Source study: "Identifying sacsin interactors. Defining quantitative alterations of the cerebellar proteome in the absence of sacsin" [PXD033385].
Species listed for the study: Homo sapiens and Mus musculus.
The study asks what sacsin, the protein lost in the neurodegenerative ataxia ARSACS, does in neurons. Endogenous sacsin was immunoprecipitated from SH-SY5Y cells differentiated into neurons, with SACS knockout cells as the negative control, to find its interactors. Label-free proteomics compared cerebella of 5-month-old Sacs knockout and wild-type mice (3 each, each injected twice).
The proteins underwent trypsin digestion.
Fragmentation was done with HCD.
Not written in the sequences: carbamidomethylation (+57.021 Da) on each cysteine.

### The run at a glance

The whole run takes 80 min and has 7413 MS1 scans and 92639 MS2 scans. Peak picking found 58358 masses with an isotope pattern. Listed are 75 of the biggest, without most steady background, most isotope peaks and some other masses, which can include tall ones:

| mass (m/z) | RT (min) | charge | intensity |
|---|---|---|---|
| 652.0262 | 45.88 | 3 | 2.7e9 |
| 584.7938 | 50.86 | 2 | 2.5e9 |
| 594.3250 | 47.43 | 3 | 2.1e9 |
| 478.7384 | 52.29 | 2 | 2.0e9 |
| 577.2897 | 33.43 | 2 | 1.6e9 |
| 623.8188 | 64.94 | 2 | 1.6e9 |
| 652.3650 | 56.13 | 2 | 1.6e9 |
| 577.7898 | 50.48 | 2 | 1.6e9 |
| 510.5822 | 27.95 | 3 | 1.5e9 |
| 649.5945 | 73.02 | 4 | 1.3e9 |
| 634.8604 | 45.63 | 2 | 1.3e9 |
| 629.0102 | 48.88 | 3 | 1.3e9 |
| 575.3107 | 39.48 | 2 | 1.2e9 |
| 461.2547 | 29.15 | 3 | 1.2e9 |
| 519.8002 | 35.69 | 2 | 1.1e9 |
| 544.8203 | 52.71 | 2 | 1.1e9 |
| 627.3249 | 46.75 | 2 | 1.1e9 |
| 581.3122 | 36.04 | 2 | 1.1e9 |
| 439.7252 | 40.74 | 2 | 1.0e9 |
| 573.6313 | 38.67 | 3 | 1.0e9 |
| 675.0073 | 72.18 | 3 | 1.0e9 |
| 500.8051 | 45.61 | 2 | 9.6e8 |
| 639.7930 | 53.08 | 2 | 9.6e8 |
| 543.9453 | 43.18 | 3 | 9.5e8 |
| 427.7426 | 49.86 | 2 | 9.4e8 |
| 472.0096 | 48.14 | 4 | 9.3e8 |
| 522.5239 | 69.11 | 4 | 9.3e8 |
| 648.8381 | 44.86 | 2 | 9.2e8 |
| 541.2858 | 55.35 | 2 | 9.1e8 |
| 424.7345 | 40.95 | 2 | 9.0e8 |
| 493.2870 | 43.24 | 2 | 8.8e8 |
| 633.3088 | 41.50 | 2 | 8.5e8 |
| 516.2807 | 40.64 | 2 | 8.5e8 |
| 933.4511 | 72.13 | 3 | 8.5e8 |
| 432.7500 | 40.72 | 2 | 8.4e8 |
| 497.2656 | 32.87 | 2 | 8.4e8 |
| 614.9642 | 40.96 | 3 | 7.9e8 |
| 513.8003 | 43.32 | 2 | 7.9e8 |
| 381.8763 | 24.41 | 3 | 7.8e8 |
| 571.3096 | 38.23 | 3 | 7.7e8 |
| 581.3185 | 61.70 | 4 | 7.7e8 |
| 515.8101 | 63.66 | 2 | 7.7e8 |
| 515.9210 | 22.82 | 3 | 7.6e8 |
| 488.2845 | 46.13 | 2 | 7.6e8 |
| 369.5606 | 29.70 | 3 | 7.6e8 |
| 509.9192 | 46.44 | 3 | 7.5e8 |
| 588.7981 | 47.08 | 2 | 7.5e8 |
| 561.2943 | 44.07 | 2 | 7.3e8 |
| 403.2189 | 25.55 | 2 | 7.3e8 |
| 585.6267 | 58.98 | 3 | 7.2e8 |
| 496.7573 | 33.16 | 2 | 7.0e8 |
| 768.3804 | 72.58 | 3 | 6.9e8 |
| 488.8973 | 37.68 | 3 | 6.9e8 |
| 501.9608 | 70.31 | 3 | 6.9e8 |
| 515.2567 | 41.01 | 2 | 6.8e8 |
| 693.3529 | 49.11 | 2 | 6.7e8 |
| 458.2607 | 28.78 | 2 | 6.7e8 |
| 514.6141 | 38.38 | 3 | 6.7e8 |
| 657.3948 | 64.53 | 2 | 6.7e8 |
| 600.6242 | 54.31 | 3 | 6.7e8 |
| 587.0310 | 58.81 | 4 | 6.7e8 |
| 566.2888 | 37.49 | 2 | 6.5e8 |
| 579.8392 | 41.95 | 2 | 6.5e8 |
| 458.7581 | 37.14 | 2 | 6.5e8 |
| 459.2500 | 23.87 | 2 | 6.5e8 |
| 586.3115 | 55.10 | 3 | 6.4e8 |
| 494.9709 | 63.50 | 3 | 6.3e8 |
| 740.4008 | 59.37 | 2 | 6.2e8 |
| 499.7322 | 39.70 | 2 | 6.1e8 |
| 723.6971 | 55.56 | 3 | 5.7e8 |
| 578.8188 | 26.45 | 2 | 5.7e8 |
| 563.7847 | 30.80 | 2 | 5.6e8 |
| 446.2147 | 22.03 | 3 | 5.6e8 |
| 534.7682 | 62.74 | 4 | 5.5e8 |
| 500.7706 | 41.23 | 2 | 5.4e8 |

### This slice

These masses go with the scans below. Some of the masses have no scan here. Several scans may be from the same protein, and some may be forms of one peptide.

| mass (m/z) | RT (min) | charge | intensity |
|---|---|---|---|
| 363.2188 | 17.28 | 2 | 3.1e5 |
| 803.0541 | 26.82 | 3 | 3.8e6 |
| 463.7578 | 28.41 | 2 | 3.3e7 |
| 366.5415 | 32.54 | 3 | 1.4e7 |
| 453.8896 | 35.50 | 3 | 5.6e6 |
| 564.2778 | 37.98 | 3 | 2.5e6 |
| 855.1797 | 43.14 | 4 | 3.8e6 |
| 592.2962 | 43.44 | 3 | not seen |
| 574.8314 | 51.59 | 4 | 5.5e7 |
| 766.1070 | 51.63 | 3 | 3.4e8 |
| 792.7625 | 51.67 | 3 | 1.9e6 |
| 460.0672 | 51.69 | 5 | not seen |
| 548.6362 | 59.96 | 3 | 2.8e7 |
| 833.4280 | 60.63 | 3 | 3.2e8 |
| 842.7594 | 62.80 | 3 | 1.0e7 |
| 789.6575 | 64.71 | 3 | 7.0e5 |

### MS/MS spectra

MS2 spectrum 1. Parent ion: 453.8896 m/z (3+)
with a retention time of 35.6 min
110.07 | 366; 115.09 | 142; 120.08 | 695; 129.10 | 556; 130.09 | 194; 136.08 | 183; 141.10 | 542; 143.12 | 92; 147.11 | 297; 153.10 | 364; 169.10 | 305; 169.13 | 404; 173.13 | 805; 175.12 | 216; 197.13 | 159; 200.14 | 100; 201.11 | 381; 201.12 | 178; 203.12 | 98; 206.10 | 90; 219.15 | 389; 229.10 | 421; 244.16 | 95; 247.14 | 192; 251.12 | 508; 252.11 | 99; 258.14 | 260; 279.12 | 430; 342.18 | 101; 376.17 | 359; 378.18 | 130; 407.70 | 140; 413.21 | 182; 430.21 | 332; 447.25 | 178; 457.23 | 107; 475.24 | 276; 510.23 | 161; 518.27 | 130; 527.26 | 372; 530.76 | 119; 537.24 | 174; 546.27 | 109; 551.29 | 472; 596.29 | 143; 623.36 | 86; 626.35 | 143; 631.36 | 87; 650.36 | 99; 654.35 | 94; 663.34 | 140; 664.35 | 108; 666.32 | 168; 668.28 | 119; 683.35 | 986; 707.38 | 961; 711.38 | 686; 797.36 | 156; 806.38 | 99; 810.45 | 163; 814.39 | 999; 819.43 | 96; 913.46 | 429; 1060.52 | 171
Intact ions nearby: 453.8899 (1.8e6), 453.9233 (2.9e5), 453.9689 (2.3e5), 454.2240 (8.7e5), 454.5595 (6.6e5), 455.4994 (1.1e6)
Peaks accounted for: 814.39 [y7], 683.35 [y6], 120.08 [immonium F], 129.10 [y1-H2O], 141.10 [a2], 913.46 [y8], 527.26 [y4], 110.07 [immonium H], 376.17 [int PMF], 430.21 [y11(3+)], 169.10 [b2], 147.11 [y1], 475.24 [int PMFV], 258.14 [y2-H2O], 130.09 [y1-NH3], 413.21 [y3], 1060.52 [y9], 666.32 [y6-NH3], 510.23 [y4-NH3], 797.36 [y7-NH3], 596.29 [y10(2+)], 407.70 [y7(2+)], 378.18 [int MFV], 530.76 [y9(2+)], 546.27 [b5], 457.23 [y8(2+)], 342.18 [y6(2+)]
Interpretation: APMFVMGVNHEK [99%]

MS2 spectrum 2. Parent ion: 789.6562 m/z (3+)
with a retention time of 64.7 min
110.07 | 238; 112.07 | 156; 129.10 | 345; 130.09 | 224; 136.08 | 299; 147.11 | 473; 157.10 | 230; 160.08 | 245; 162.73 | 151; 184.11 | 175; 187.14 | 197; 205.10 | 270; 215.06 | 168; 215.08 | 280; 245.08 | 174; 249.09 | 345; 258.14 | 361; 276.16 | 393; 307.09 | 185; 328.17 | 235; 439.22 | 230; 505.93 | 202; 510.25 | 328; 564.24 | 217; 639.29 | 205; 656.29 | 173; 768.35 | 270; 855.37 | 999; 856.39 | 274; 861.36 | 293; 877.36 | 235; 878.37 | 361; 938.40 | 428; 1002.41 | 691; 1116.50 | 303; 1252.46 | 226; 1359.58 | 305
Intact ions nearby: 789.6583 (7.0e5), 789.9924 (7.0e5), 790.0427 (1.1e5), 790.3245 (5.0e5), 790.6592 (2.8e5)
Peaks accounted for: 855.37 [y7], 1002.41 [y8], 147.11 [y1], 276.16 [y2], 258.14 [y2-H2O], 129.10 [y1-H2O], 249.09 [b2], 510.25 [y4], 1359.58 [y11], 136.08 [immonium Y], 768.35 [y6], 877.36 [b8], 439.22 [y3], 1252.46 [b11], 130.09 [y1-NH3], 564.24 [b5], 639.29 [y5]
Interpretation: M[Oxidation]TLSDPSEMDELM[Oxidation]SEEAYEK [90%]; alternatively MTLSDPSEM[Oxidation]DELM[Oxidation]SEEAYEK [10%]
The doubt is over which residue is modified.

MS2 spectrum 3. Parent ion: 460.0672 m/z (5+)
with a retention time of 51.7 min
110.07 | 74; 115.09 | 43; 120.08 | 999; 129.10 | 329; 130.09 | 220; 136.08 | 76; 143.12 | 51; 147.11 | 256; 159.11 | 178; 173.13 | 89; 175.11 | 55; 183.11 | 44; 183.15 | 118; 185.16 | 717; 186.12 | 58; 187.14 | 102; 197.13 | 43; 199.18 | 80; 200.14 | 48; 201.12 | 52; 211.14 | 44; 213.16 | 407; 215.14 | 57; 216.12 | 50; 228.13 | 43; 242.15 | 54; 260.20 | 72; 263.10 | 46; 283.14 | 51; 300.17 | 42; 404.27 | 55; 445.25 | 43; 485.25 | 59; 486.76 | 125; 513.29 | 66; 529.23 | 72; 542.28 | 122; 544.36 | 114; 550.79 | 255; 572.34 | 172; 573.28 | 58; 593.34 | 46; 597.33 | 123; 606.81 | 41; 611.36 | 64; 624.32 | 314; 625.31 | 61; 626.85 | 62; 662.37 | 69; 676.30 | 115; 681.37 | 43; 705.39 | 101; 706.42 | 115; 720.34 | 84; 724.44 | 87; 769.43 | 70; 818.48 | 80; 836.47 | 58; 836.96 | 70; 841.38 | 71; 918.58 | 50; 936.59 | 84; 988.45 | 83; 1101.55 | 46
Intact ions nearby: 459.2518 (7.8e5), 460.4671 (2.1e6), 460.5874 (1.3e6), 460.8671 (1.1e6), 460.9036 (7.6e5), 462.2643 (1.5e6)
Peaks accounted for: 120.08 [immonium F], 185.16 [a2], 213.16 [b2], 129.10 [y1-H2O], 624.32 [y10(2+)], 147.11 [y1], 550.79 [y9(2+)], 130.09 [y1-NH3], 572.34 [y5], 486.76 [y8(2+)], 542.28 [y9-NH3(2+)], 183.15 [int PI-CO], 187.14 [int IT-CO], 936.59 [b9], 260.20 [y2], 186.12 [int GK], 215.14 [int IT], 918.58 [b9-H2O], 200.14 [int IN-CO], 211.14 [int PI], 197.13 [int IT-H2O], 228.13 [int IN], 300.17 [int NGK]
Interpretation: LVINGKPITIFQERDPTNIK [90%]

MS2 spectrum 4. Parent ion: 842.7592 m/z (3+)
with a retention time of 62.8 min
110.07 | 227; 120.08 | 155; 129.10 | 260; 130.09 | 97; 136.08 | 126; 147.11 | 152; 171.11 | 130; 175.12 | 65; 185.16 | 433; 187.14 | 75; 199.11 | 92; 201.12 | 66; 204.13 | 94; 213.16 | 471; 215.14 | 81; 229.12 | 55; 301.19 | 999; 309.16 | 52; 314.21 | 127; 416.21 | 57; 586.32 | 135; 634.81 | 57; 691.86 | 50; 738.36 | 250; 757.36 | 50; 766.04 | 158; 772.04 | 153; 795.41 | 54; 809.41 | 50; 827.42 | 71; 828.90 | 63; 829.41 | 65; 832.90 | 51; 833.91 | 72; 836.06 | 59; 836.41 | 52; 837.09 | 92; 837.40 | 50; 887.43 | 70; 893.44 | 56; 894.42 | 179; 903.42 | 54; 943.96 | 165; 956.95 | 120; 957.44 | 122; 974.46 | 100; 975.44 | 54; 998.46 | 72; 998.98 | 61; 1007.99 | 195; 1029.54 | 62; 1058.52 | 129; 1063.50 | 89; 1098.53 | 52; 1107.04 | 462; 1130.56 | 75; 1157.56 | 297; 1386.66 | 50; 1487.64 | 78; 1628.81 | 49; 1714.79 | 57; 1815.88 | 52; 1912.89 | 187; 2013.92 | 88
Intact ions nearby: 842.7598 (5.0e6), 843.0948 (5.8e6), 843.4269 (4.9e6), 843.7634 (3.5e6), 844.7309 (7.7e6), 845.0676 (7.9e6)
Peaks accounted for: 301.19 [y3], 213.16 [b2], 1107.04 [y20(2+)], 185.16 [a2], 1157.56 [y21(2+)], 129.10 [y1-H2O], 738.36 [y20(3+)], 1007.99 [y18(2+)], 894.42 [y16(2+)], 943.96 [y17(2+)], 772.04 [y21(3+)], 147.11 [y1], 586.32 [y6], 171.11 [int GL], 1058.52 [y19(2+)], 314.21 [b3], 957.44 [y9-NH3], 974.46 [y9], 130.09 [y1-NH3], 204.13 [y2], 199.11 [int TP], 837.09 [prec-NH3(3+)], 215.14 [int LT], 187.14 [int LT-CO], 887.43 [y8], 201.12 [int SI], 828.90 [y15(2+)], 998.98 [y18-H2O(2+)], 416.21 [y4], 229.12 [int LD], 1098.53 [y20-NH3(2+)], 1386.66 [y13]
Interpretation: VLTPTQVMNRPS[Formyl]SISWDGLDPGK [45%]; alternatively VLTPTQVMNRPSS[Formyl]ISWDGLDPGK [45%]
The doubt is over which residue is modified.

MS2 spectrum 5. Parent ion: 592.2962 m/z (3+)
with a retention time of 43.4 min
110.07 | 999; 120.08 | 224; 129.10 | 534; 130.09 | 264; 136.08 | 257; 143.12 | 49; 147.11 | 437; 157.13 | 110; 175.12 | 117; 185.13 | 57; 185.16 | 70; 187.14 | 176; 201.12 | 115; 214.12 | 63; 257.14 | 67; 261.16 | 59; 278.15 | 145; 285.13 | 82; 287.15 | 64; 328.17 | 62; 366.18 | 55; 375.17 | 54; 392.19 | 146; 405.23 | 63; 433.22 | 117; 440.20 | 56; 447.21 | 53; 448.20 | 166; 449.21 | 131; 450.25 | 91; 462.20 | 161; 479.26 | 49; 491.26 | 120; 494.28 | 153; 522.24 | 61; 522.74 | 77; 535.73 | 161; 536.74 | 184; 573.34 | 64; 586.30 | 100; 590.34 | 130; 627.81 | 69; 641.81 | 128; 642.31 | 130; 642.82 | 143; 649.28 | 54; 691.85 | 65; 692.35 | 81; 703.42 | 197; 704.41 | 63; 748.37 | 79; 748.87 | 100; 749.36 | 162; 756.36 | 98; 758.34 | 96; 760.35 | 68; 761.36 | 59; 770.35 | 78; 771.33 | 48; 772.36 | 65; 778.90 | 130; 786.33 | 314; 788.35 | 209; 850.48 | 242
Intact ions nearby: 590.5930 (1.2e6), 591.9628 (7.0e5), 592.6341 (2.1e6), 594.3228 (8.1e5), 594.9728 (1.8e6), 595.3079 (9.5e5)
Peaks accounted for: 110.07 [immonium H], 129.10 [y1-H2O], 147.11 [y1], 130.09 [y1-NH3], 850.48 [y7], 120.08 [immonium F], 788.35 [b5], 703.42 [y6], 536.74 [b7(2+)], 749.36 [b11(2+)], 494.28 [y8(2+)], 392.19 [y3], 278.15 [y2], 642.82 [b9(2+)], 590.34 [y5], 491.26 [y4], 433.22 [b3], 586.30 [prec-H2O(3+)], 285.13 [int HF], 692.35 [b10(2+)], 770.35 [b5-H2O], 760.35 [a5], 257.14 [int HF-CO], 287.15 [b2-NH3], 405.23 [a3], 214.12 [int VN], 261.16 [int FL], 375.17 [y3-NH3], 771.33 [b5-NH3]
Interpretation: FREW[Dioxidation]HHFLVVNMK [85%]

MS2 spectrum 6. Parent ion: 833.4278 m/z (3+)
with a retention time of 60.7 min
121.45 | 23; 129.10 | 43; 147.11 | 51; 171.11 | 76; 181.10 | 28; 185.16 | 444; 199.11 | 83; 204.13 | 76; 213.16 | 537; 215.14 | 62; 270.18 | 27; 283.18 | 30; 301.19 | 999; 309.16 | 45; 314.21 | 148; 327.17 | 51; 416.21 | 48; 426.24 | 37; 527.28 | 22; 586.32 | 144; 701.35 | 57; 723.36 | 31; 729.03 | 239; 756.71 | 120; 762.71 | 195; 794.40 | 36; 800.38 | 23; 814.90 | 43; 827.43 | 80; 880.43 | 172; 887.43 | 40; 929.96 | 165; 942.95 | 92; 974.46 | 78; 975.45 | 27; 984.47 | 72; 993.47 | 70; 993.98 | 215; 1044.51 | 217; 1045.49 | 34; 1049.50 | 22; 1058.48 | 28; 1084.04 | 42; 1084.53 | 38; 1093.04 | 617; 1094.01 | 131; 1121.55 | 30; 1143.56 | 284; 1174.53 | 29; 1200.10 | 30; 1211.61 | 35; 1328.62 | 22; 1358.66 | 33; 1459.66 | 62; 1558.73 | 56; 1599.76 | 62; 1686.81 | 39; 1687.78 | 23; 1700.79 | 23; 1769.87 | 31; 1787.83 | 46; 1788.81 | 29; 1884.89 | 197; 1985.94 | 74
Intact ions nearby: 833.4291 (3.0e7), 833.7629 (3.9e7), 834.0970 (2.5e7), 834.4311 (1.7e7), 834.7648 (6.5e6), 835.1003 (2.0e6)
Peaks accounted for: 301.19 [y3], 1093.04 [y20(2+)], 213.16 [b2], 185.16 [a2], 1143.56 [y21(2+)], 729.03 [y20(3+)], 1044.51 [y19(2+)], 993.98 [y18(2+)], 762.71 [y21(3+)], 880.43 [y16(2+)], 929.96 [y17(2+)], 314.21 [b3], 586.32 [y6], 199.11 [int TP], 827.43 [prec-H2O(3+)], 974.46 [y9], 171.11 [int GL], 204.13 [y2], 215.14 [int LT], 701.35 [y7], 147.11 [y1], 327.17 [int PTQ], 416.21 [y4], 309.16 [int PTQ-H2O], 814.90 [y15(2+)], 129.10 [y1-H2O], 1084.04 [y20-H2O(2+)], 887.43 [y8], 1084.53 [y20-NH3(2+)], 426.24 [int PTQV], 1358.66 [y13], 1200.10 [y22(2+)], 283.18 [y3-H2O], 181.10 [int TP-H2O]
Interpretation: VLTPTQVMNRPSSISWDGLDPGK [99%]

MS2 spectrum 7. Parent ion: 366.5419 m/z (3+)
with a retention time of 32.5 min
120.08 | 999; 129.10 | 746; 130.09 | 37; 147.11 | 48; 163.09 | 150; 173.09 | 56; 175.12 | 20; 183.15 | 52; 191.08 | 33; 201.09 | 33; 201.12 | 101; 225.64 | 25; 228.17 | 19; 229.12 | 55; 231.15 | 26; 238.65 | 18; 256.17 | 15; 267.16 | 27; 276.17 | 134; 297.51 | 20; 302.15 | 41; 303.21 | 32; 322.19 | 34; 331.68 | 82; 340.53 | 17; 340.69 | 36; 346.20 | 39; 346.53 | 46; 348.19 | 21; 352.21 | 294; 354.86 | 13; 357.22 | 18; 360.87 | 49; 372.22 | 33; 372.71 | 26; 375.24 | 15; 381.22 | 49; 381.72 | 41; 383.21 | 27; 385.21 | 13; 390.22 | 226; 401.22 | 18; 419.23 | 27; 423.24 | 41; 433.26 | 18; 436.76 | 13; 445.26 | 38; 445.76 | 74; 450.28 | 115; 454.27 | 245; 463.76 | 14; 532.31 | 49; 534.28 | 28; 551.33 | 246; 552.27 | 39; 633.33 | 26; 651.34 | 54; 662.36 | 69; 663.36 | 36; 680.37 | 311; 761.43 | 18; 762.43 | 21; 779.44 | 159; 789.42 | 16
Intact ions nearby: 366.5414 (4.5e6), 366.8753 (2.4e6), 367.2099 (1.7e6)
Peaks accounted for: 120.08 [immonium F], 129.10 [y1-H2O], 680.37 [y5], 551.33 [y4], 454.27 [y7(2+)], 390.22 [y6(2+)], 779.44 [y6], 163.09 [a1], 276.17 [y4(2+)], 450.28 [y3], 201.12 [int VE-CO], 331.68 [y5-H2O(2+)], 445.76 [y7-NH3(2+)], 662.36 [y5-H2O], 229.12 [int VE], 381.22 [y6-H2O(2+)], 360.87 [prec-NH3(3+)], 147.11 [y1], 302.15 [b2-NH3], 445.26 [y7-H2O(2+)], 130.09 [y1-NH3], 340.69 [y5(2+)], 191.08 [b1], 303.21 [y2], 267.16 [y4-H2O(2+)], 225.64 [y3(2+)], 228.17 [int KV], 401.22 [b3-NH3], 433.26 [y3-NH3], 761.43 [y6-H2O]
Interpretation: [Carbamyl]-FKVETFRK [90%]

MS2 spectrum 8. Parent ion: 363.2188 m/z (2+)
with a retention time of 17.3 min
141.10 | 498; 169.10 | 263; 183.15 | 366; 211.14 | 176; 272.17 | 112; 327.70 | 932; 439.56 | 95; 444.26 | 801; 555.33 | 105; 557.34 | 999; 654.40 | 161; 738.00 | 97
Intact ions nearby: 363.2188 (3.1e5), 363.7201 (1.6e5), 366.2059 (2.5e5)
Peaks accounted for: 557.34 [y5], 327.70 [y6(2+)], 444.26 [y4], 141.10 [a2], 183.15 [int PL-CO], 169.10 [b2], 211.14 [int PL], 654.40 [y6], 272.17 [y2]
Interpretation: APLATPR [80%]

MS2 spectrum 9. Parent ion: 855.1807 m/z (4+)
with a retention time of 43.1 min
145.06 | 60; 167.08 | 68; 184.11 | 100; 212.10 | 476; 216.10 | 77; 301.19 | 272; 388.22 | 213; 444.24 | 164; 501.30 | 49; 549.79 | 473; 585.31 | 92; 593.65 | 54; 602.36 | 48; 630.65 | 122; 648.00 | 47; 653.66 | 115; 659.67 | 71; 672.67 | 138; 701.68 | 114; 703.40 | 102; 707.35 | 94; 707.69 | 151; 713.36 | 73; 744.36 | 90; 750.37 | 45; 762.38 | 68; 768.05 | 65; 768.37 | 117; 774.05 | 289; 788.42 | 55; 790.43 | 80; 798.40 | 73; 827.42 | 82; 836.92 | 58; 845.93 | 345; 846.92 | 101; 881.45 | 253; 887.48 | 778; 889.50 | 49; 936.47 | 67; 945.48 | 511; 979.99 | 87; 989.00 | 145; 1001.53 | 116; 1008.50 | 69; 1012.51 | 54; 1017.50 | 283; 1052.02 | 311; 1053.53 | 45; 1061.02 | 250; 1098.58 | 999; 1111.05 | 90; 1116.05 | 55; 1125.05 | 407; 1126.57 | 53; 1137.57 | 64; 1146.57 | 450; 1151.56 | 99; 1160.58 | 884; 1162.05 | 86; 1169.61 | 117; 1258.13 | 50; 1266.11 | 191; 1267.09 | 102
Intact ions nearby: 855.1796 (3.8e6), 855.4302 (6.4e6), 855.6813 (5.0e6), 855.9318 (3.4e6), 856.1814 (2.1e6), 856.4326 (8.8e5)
Peaks accounted for: 1098.58 [y11], 887.48 [y9], 945.48 [b16(2+)], 212.10 [int PN], 549.79 [y11(2+)], 1125.05 [b20(2+)], 845.93 [b14(2+)], 1052.02 [b19-H2O(2+)], 774.05 [b21(3+)], 1017.50 [b18(2+)], 301.19 [y3], 881.45 [b15(2+)], 1061.02 [b19(2+)], 388.22 [y4], 1266.11 [b23(2+)], 444.24 [y9(2+)], 707.69 [b19(3+)], 989.00 [b17(2+)], 630.65 [b16(3+)], 1169.61 [y12], 1001.53 [y10], 703.40 [y7], 184.11 [int PN-CO], 1151.56 [b21-H2O(2+)], 585.31 [y12(2+)], 979.99 [b17-H2O(2+)], 790.43 [y8], 216.10 [int QS], 659.67 [b17(3+)], 1008.50 [b18-H2O(2+)], 936.47 [b16-H2O(2+)], 145.06 [int SG], 836.92 [b14-H2O(2+)], 788.42 [b13(2+)], 1116.05 [b20-H2O(2+)], 501.30 [y5], 602.36 [y6], 750.37 [b20(3+)]
Interpretation: ELEDLVRREHANIDAQSGSQAPNPSTTISPGK [99%]

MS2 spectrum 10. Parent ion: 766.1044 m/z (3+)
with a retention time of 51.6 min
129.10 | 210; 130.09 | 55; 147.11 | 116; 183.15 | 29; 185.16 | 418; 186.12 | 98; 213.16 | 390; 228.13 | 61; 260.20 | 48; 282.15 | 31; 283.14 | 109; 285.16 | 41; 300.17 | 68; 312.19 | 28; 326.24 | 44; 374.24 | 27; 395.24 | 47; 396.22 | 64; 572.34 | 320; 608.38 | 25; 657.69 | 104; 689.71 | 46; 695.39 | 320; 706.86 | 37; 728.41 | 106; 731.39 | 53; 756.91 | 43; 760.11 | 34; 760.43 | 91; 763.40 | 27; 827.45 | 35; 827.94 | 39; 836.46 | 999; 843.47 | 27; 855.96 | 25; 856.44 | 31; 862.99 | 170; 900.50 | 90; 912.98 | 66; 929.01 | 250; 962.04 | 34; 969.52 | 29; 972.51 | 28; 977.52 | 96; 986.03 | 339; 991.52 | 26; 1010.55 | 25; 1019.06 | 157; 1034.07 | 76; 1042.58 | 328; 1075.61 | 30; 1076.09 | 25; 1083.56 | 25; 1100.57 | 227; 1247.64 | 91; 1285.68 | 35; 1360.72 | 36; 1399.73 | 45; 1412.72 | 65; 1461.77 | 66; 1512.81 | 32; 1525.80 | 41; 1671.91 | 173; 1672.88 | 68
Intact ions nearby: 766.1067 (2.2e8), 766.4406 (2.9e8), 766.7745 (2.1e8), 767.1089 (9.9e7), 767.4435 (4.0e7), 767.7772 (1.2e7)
Same neutral mass as scan 3, at another charge and at about the same time. The peaks in common include that scan's b2, y1, y2 and y5.
Peaks accounted for: 836.46 [y14(2+)], 185.16 [a2], 213.16 [b2], 986.03 [y17(2+)], 1042.58 [y18(2+)], 695.39 [y18(3+)], 572.34 [y5], 929.01 [y16(2+)], 1100.57 [y9], 129.10 [y1-H2O], 1671.91 [y14], 862.99 [b15(2+)], 1019.06 [b18(2+)], 147.11 [y1], 728.41 [y19(3+)], 657.69 [y17(3+)], 186.12 [int GK], 977.52 [y17-NH3(2+)], 1247.64 [y10], 760.43 [prec-NH3(3+)], 900.50 [y15(2+)], 1034.07 [y18-NH3(2+)], 300.17 [int NGK], 1461.77 [y12], 228.13 [int IN], 130.09 [y1-NH3], 731.39 [y12(2+)], 260.20 [y2], 326.24 [b3], 285.16 [int ING], 827.94 [y14-NH3(2+)], 1360.72 [y11], 827.45 [y14-H2O(2+)], 760.11 [prec-H2O(3+)], 962.04 [b17(2+)], 1075.61 [b19(2+)], 972.51 [y8], 312.19 [int PIT], 374.24 [y3], 843.47 [y7], 608.38 [b6-NH3], 1010.55 [b18-NH3(2+)]
Interpretation: LVINGKPITIFQERDPTNIK [99%]

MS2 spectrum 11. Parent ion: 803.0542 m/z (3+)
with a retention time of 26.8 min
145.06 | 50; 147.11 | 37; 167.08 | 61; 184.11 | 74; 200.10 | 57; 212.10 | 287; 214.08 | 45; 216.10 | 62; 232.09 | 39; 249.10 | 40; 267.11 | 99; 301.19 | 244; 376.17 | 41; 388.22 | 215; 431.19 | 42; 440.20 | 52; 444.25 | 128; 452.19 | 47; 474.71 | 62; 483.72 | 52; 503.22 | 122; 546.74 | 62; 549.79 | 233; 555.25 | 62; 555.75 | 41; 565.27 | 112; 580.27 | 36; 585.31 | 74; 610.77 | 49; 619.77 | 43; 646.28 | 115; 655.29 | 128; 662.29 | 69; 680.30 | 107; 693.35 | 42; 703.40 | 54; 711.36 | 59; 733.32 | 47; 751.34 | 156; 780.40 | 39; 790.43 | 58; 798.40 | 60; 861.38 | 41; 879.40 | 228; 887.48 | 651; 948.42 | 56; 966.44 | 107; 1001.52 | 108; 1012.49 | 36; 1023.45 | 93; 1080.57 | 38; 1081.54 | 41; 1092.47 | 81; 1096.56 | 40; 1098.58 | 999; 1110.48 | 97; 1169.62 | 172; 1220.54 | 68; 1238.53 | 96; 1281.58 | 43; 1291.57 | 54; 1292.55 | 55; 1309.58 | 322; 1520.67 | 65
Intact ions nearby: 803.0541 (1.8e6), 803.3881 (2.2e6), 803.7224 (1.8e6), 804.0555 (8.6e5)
Compared with scan 9, the neutral mass is about 1010.55 Da lighter. Recurring here: that scan's y8, y9, y9(2+), y10, y11, y11(2+), y12 and y12(2+). Moved by the same mass, divided by the ion's charge: that scan's b15(2+) to 376.17 (b7(2+) here), b16(2+) to 440.20 (b8(2+) here), b17(2+) to 483.72 (b9(2+) here), b19(2+) to 555.75 (b11(2+) here), b20(2+) to 619.77 (b12(2+) here).
Peaks accounted for: 1098.58 [y11], 887.48 [y9], 1309.58 [b13], 212.10 [int PN], 301.19 [y3], 549.79 [y11(2+)], 879.40 [b8], 388.22 [y4], 1169.62 [y12], 751.34 [b7], 444.25 [y9(2+)], 655.29 [b13(2+)], 503.22 [b10-H2O(2+)], 646.28 [b13-H2O(2+)], 565.27 [b5], 1001.52 [y10], 966.44 [b9], 680.30 [b6], 267.11 [b2], 1110.48 [b11], 1238.53 [b12], 1023.45 [b10], 1092.47 [b11-H2O], 184.11 [int PN-CO], 585.31 [y12(2+)], 662.29 [b6-H2O], 1220.54 [b12-H2O], 1520.67 [b15], 546.74 [b11-H2O(2+)], 216.10 [int QS], 474.71 [b9-H2O(2+)], 790.43 [y8], 200.10 [int AQ], 948.42 [b9-H2O], 1292.55 [b13-NH3], 1291.57 [b13-H2O], 703.40 [y7], 483.72 [b9(2+)], 440.20 [b8(2+)], 145.06 [int SG], 610.77 [b12-H2O(2+)], 452.19 [b4], 733.32 [b7-H2O], 214.08 [int SGS-H2O], 619.77 [b12(2+)], 1281.58 [a13], 431.19 [b8-H2O(2+)], 376.17 [b7(2+)], 861.38 [b8-H2O], 555.75 [b11(2+)], 249.10 [b2-H2O], 232.09 [int SGS], 1080.57 [y11-H2O], 147.11 [y1]
Interpretation: EHANIDAQSGSQAPNPSTTISPGK [99%]

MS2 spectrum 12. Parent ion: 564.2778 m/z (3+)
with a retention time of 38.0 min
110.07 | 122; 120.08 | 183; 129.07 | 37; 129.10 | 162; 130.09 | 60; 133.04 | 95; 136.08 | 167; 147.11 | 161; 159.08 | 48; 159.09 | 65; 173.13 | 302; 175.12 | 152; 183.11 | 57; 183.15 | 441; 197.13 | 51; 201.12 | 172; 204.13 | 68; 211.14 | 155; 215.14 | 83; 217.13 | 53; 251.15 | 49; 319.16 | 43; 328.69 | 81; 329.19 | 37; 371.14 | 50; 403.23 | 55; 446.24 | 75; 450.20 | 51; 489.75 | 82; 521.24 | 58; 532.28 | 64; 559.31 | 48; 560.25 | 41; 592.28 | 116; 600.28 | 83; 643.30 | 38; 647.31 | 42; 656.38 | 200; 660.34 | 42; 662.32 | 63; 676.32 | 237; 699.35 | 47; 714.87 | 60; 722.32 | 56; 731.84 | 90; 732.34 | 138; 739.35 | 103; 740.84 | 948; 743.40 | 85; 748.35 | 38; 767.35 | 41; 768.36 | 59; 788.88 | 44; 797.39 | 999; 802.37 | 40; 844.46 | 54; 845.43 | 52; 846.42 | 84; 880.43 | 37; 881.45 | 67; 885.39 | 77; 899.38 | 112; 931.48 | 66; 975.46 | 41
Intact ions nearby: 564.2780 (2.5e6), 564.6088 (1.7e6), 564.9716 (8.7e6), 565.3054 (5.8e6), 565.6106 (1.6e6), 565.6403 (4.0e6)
Peaks accounted for: 797.39 [y12(2+)], 740.84 [y11(2+)], 183.15 [a2], 676.32 [y10(2+)], 136.08 [immonium Y], 211.14 [b2], 175.12 [y1], 732.34 [y11-NH3(2+)], 731.84 [y11-H2O(2+)], 846.42 [y6], 159.09 [immonium W], 532.28 [y4], 403.23 [y3], 845.43 [b7], 699.35 [b6-NH3], 788.88 [y12-NH3(2+)], 660.34 [y5], 975.46 [y7], 643.30 [y5-NH3]
Interpretation: PLEGRYEWQEVER [99%]

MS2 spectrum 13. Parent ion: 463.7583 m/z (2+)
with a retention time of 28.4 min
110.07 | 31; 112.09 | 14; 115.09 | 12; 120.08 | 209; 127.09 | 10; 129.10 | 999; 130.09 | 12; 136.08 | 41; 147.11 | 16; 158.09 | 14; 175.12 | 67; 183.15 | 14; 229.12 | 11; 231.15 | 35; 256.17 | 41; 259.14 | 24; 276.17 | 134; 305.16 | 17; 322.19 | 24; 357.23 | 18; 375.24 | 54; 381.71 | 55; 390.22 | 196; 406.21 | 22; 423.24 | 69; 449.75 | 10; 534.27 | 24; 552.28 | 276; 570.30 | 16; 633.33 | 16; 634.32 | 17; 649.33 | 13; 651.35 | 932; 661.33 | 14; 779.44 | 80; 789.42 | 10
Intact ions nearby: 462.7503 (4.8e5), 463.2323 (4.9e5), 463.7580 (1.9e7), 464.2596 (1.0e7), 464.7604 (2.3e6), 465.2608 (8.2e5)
Peaks accounted for: 651.35 [y5], 552.28 [y4], 120.08 [immonium F], 390.22 [y6(2+)], 276.17 [b2], 779.44 [y6], 423.24 [y3], 175.12 [y1], 381.71 [y6-NH3(2+)], 375.24 [b3], 259.14 [b2-NH3], 322.19 [y2], 534.27 [y4-H2O], 406.21 [y3-NH3], 357.23 [b3-H2O], 634.32 [y5-NH3], 305.16 [y2-NH3], 633.33 [y5-H2O], 158.09 [y1-NH3], 112.09 [immonium R-NH3], 229.12 [int VE]
Interpretation: FKVETFR [99%]

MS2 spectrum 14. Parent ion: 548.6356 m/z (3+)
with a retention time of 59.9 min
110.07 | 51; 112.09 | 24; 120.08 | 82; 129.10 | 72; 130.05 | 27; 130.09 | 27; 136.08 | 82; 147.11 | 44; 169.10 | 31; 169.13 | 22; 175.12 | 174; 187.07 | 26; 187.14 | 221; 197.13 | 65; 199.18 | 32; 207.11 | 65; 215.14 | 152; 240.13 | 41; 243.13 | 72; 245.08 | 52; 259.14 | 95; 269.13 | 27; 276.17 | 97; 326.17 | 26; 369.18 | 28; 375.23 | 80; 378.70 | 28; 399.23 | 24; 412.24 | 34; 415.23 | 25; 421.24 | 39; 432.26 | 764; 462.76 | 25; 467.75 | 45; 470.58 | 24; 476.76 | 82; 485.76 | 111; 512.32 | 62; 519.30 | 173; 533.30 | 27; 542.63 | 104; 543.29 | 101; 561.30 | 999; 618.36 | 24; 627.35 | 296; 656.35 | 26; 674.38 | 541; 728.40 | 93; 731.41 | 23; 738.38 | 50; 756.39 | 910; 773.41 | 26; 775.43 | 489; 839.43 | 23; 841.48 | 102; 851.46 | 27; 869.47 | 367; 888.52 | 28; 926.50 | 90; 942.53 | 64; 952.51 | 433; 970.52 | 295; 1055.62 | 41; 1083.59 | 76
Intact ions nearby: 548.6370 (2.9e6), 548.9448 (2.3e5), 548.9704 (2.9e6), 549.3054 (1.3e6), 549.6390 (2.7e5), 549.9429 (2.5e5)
Peaks accounted for: 561.30 [y5], 756.39 [b6], 432.26 [y4], 674.38 [y6], 775.43 [y7], 952.51 [b8-H2O], 869.47 [b7], 627.35 [b5], 970.52 [b8], 187.14 [int LT-CO], 175.12 [y1], 215.14 [int LT], 485.76 [b8(2+)], 542.63 [prec-H2O(3+)], 841.48 [a7], 543.29 [y5-H2O], 276.17 [y2], 259.14 [y2-NH3], 728.40 [a6], 476.76 [b8-H2O(2+)], 375.23 [y3], 243.13 [int EL], 197.13 [int LT-H2O], 942.53 [a8], 512.32 [b4], 245.08 [int DE], 738.38 [b6-H2O], 888.52 [y8], 378.70 [b6(2+)], 269.13 [b2-NH3], 851.46 [b7-H2O], 533.30 [b9-H2O(2+)], 187.07 [int EG], 415.23 [y4-NH3], 112.09 [immonium R-NH3], 399.23 [b3]
Interpretation: ERLLDELTLEGVTR [99%]

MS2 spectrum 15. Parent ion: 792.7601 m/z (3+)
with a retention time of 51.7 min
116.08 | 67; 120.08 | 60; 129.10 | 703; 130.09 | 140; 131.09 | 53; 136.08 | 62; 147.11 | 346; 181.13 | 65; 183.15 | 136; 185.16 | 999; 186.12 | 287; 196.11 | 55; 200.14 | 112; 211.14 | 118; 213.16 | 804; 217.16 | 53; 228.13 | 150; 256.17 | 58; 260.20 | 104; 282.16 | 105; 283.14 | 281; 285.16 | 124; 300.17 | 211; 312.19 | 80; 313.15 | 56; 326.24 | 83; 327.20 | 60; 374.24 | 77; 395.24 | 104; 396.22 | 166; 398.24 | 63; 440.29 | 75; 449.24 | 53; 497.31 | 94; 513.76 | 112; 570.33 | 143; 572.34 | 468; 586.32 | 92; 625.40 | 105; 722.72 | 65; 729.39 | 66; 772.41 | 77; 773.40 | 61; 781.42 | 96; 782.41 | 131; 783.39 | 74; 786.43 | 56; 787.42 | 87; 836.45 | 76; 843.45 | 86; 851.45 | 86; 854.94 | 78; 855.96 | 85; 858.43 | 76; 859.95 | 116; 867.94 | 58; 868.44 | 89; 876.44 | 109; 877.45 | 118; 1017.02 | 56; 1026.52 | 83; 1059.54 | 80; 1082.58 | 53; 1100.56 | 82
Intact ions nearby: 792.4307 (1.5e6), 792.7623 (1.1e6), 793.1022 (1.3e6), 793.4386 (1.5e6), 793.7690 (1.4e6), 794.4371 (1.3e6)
Compared with scan 3, this peptide measures about 79.96 Da heavier. Shared peaks include scan 3's b2, y1, y2 and y5.
Peaks accounted for: 185.16 [a2], 213.16 [b2], 129.10 [y1-H2O], 572.34 [y5], 147.11 [y1], 186.12 [int GK], 300.17 [int NGK], 228.13 [int IN], 130.09 [y1-NH3], 183.15 [int PI-CO], 285.16 [int ING], 211.14 [int PI], 200.14 [int IN-CO], 876.44 [y14(2+)], 625.40 [b6], 260.20 [y2], 497.31 [b5], 326.24 [b3], 1100.56 [y9], 374.24 [y3], 836.45 [b14-H2O(2+)], 440.29 [b4], 120.08 [immonium F], 327.20 [int VIN], 313.15 [int PTN], 1017.02 [y17-H2O(2+)], 1082.58 [y18(2+)]
Interpretation: LVINGKPIT[Phospho]IFQERDPTNIK [90%]

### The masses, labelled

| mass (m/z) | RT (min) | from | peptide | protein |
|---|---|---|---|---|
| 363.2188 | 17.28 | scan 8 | APLATPR (uncertain) | Sirt2, if the peptide is right |
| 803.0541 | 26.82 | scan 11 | EHANIDAQSGSQAPNPSTTISPGK | Sirt2 |
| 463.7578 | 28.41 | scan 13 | FKVETFR | Pebp1 |
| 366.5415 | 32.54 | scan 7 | [Carbamyl]-FKVETFRK | Pebp1 |
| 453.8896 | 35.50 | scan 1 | APMFVMGVNHEK | Gapdh |
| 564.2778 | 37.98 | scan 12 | PLEGRYEWQEVER | Cdkn1b |
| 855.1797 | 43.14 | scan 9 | ELEDLVRREHANIDAQSGSQAPNPSTTISPGK | Sirt2 |
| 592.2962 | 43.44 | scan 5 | FREW[Dioxidation]HHFLVVNMK | Pebp1 |
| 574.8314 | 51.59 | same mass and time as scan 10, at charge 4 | LVINGKPITIFQERDPTNIK | Gapdh |
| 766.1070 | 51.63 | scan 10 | LVINGKPITIFQERDPTNIK | Gapdh |
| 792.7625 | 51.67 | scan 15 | LVINGKPIT[Phospho]IFQERDPTNIK | Gapdh |
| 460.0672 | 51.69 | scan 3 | LVINGKPITIFQERDPTNIK | Gapdh |
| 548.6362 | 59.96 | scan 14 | ERLLDELTLEGVTR | Sirt2 |
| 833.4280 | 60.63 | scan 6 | VLTPTQVMNRPSSISWDGLDPGK | Pebp1 |
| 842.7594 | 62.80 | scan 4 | VLTPTQVMNRPS[Formyl]SISWDGLDPGK (site uncertain) | Pebp1 |
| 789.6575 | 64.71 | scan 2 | M[Oxidation]TLSDPSEMDELM[Oxidation]SEEAYEK (site uncertain) | Gcsh |

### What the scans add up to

- Scans 1, 3, 10 and 15: 2 peptides of Glyceraldehyde-3-phosphate dehydrogenase (Gapdh, P16858). These scans cover residues 65-84 and 126-137 of its 333 residues.
- Scans 4, 5, 6, 7 and 13: 4 peptides of Phosphatidylethanolamine-binding protein 1 (Pebp1, P70296). These scans cover residues 40-62, 81-93 and 149-156 of its 187 residues.
- Scans 9, 11 and 14: 3 peptides of NAD-dependent protein deacetylase sirtuin-2 (Sirt2, Q8VDQ8). These scans cover residues 56-69 and 340-371 of its 389 residues. Scan 8 may belong here too.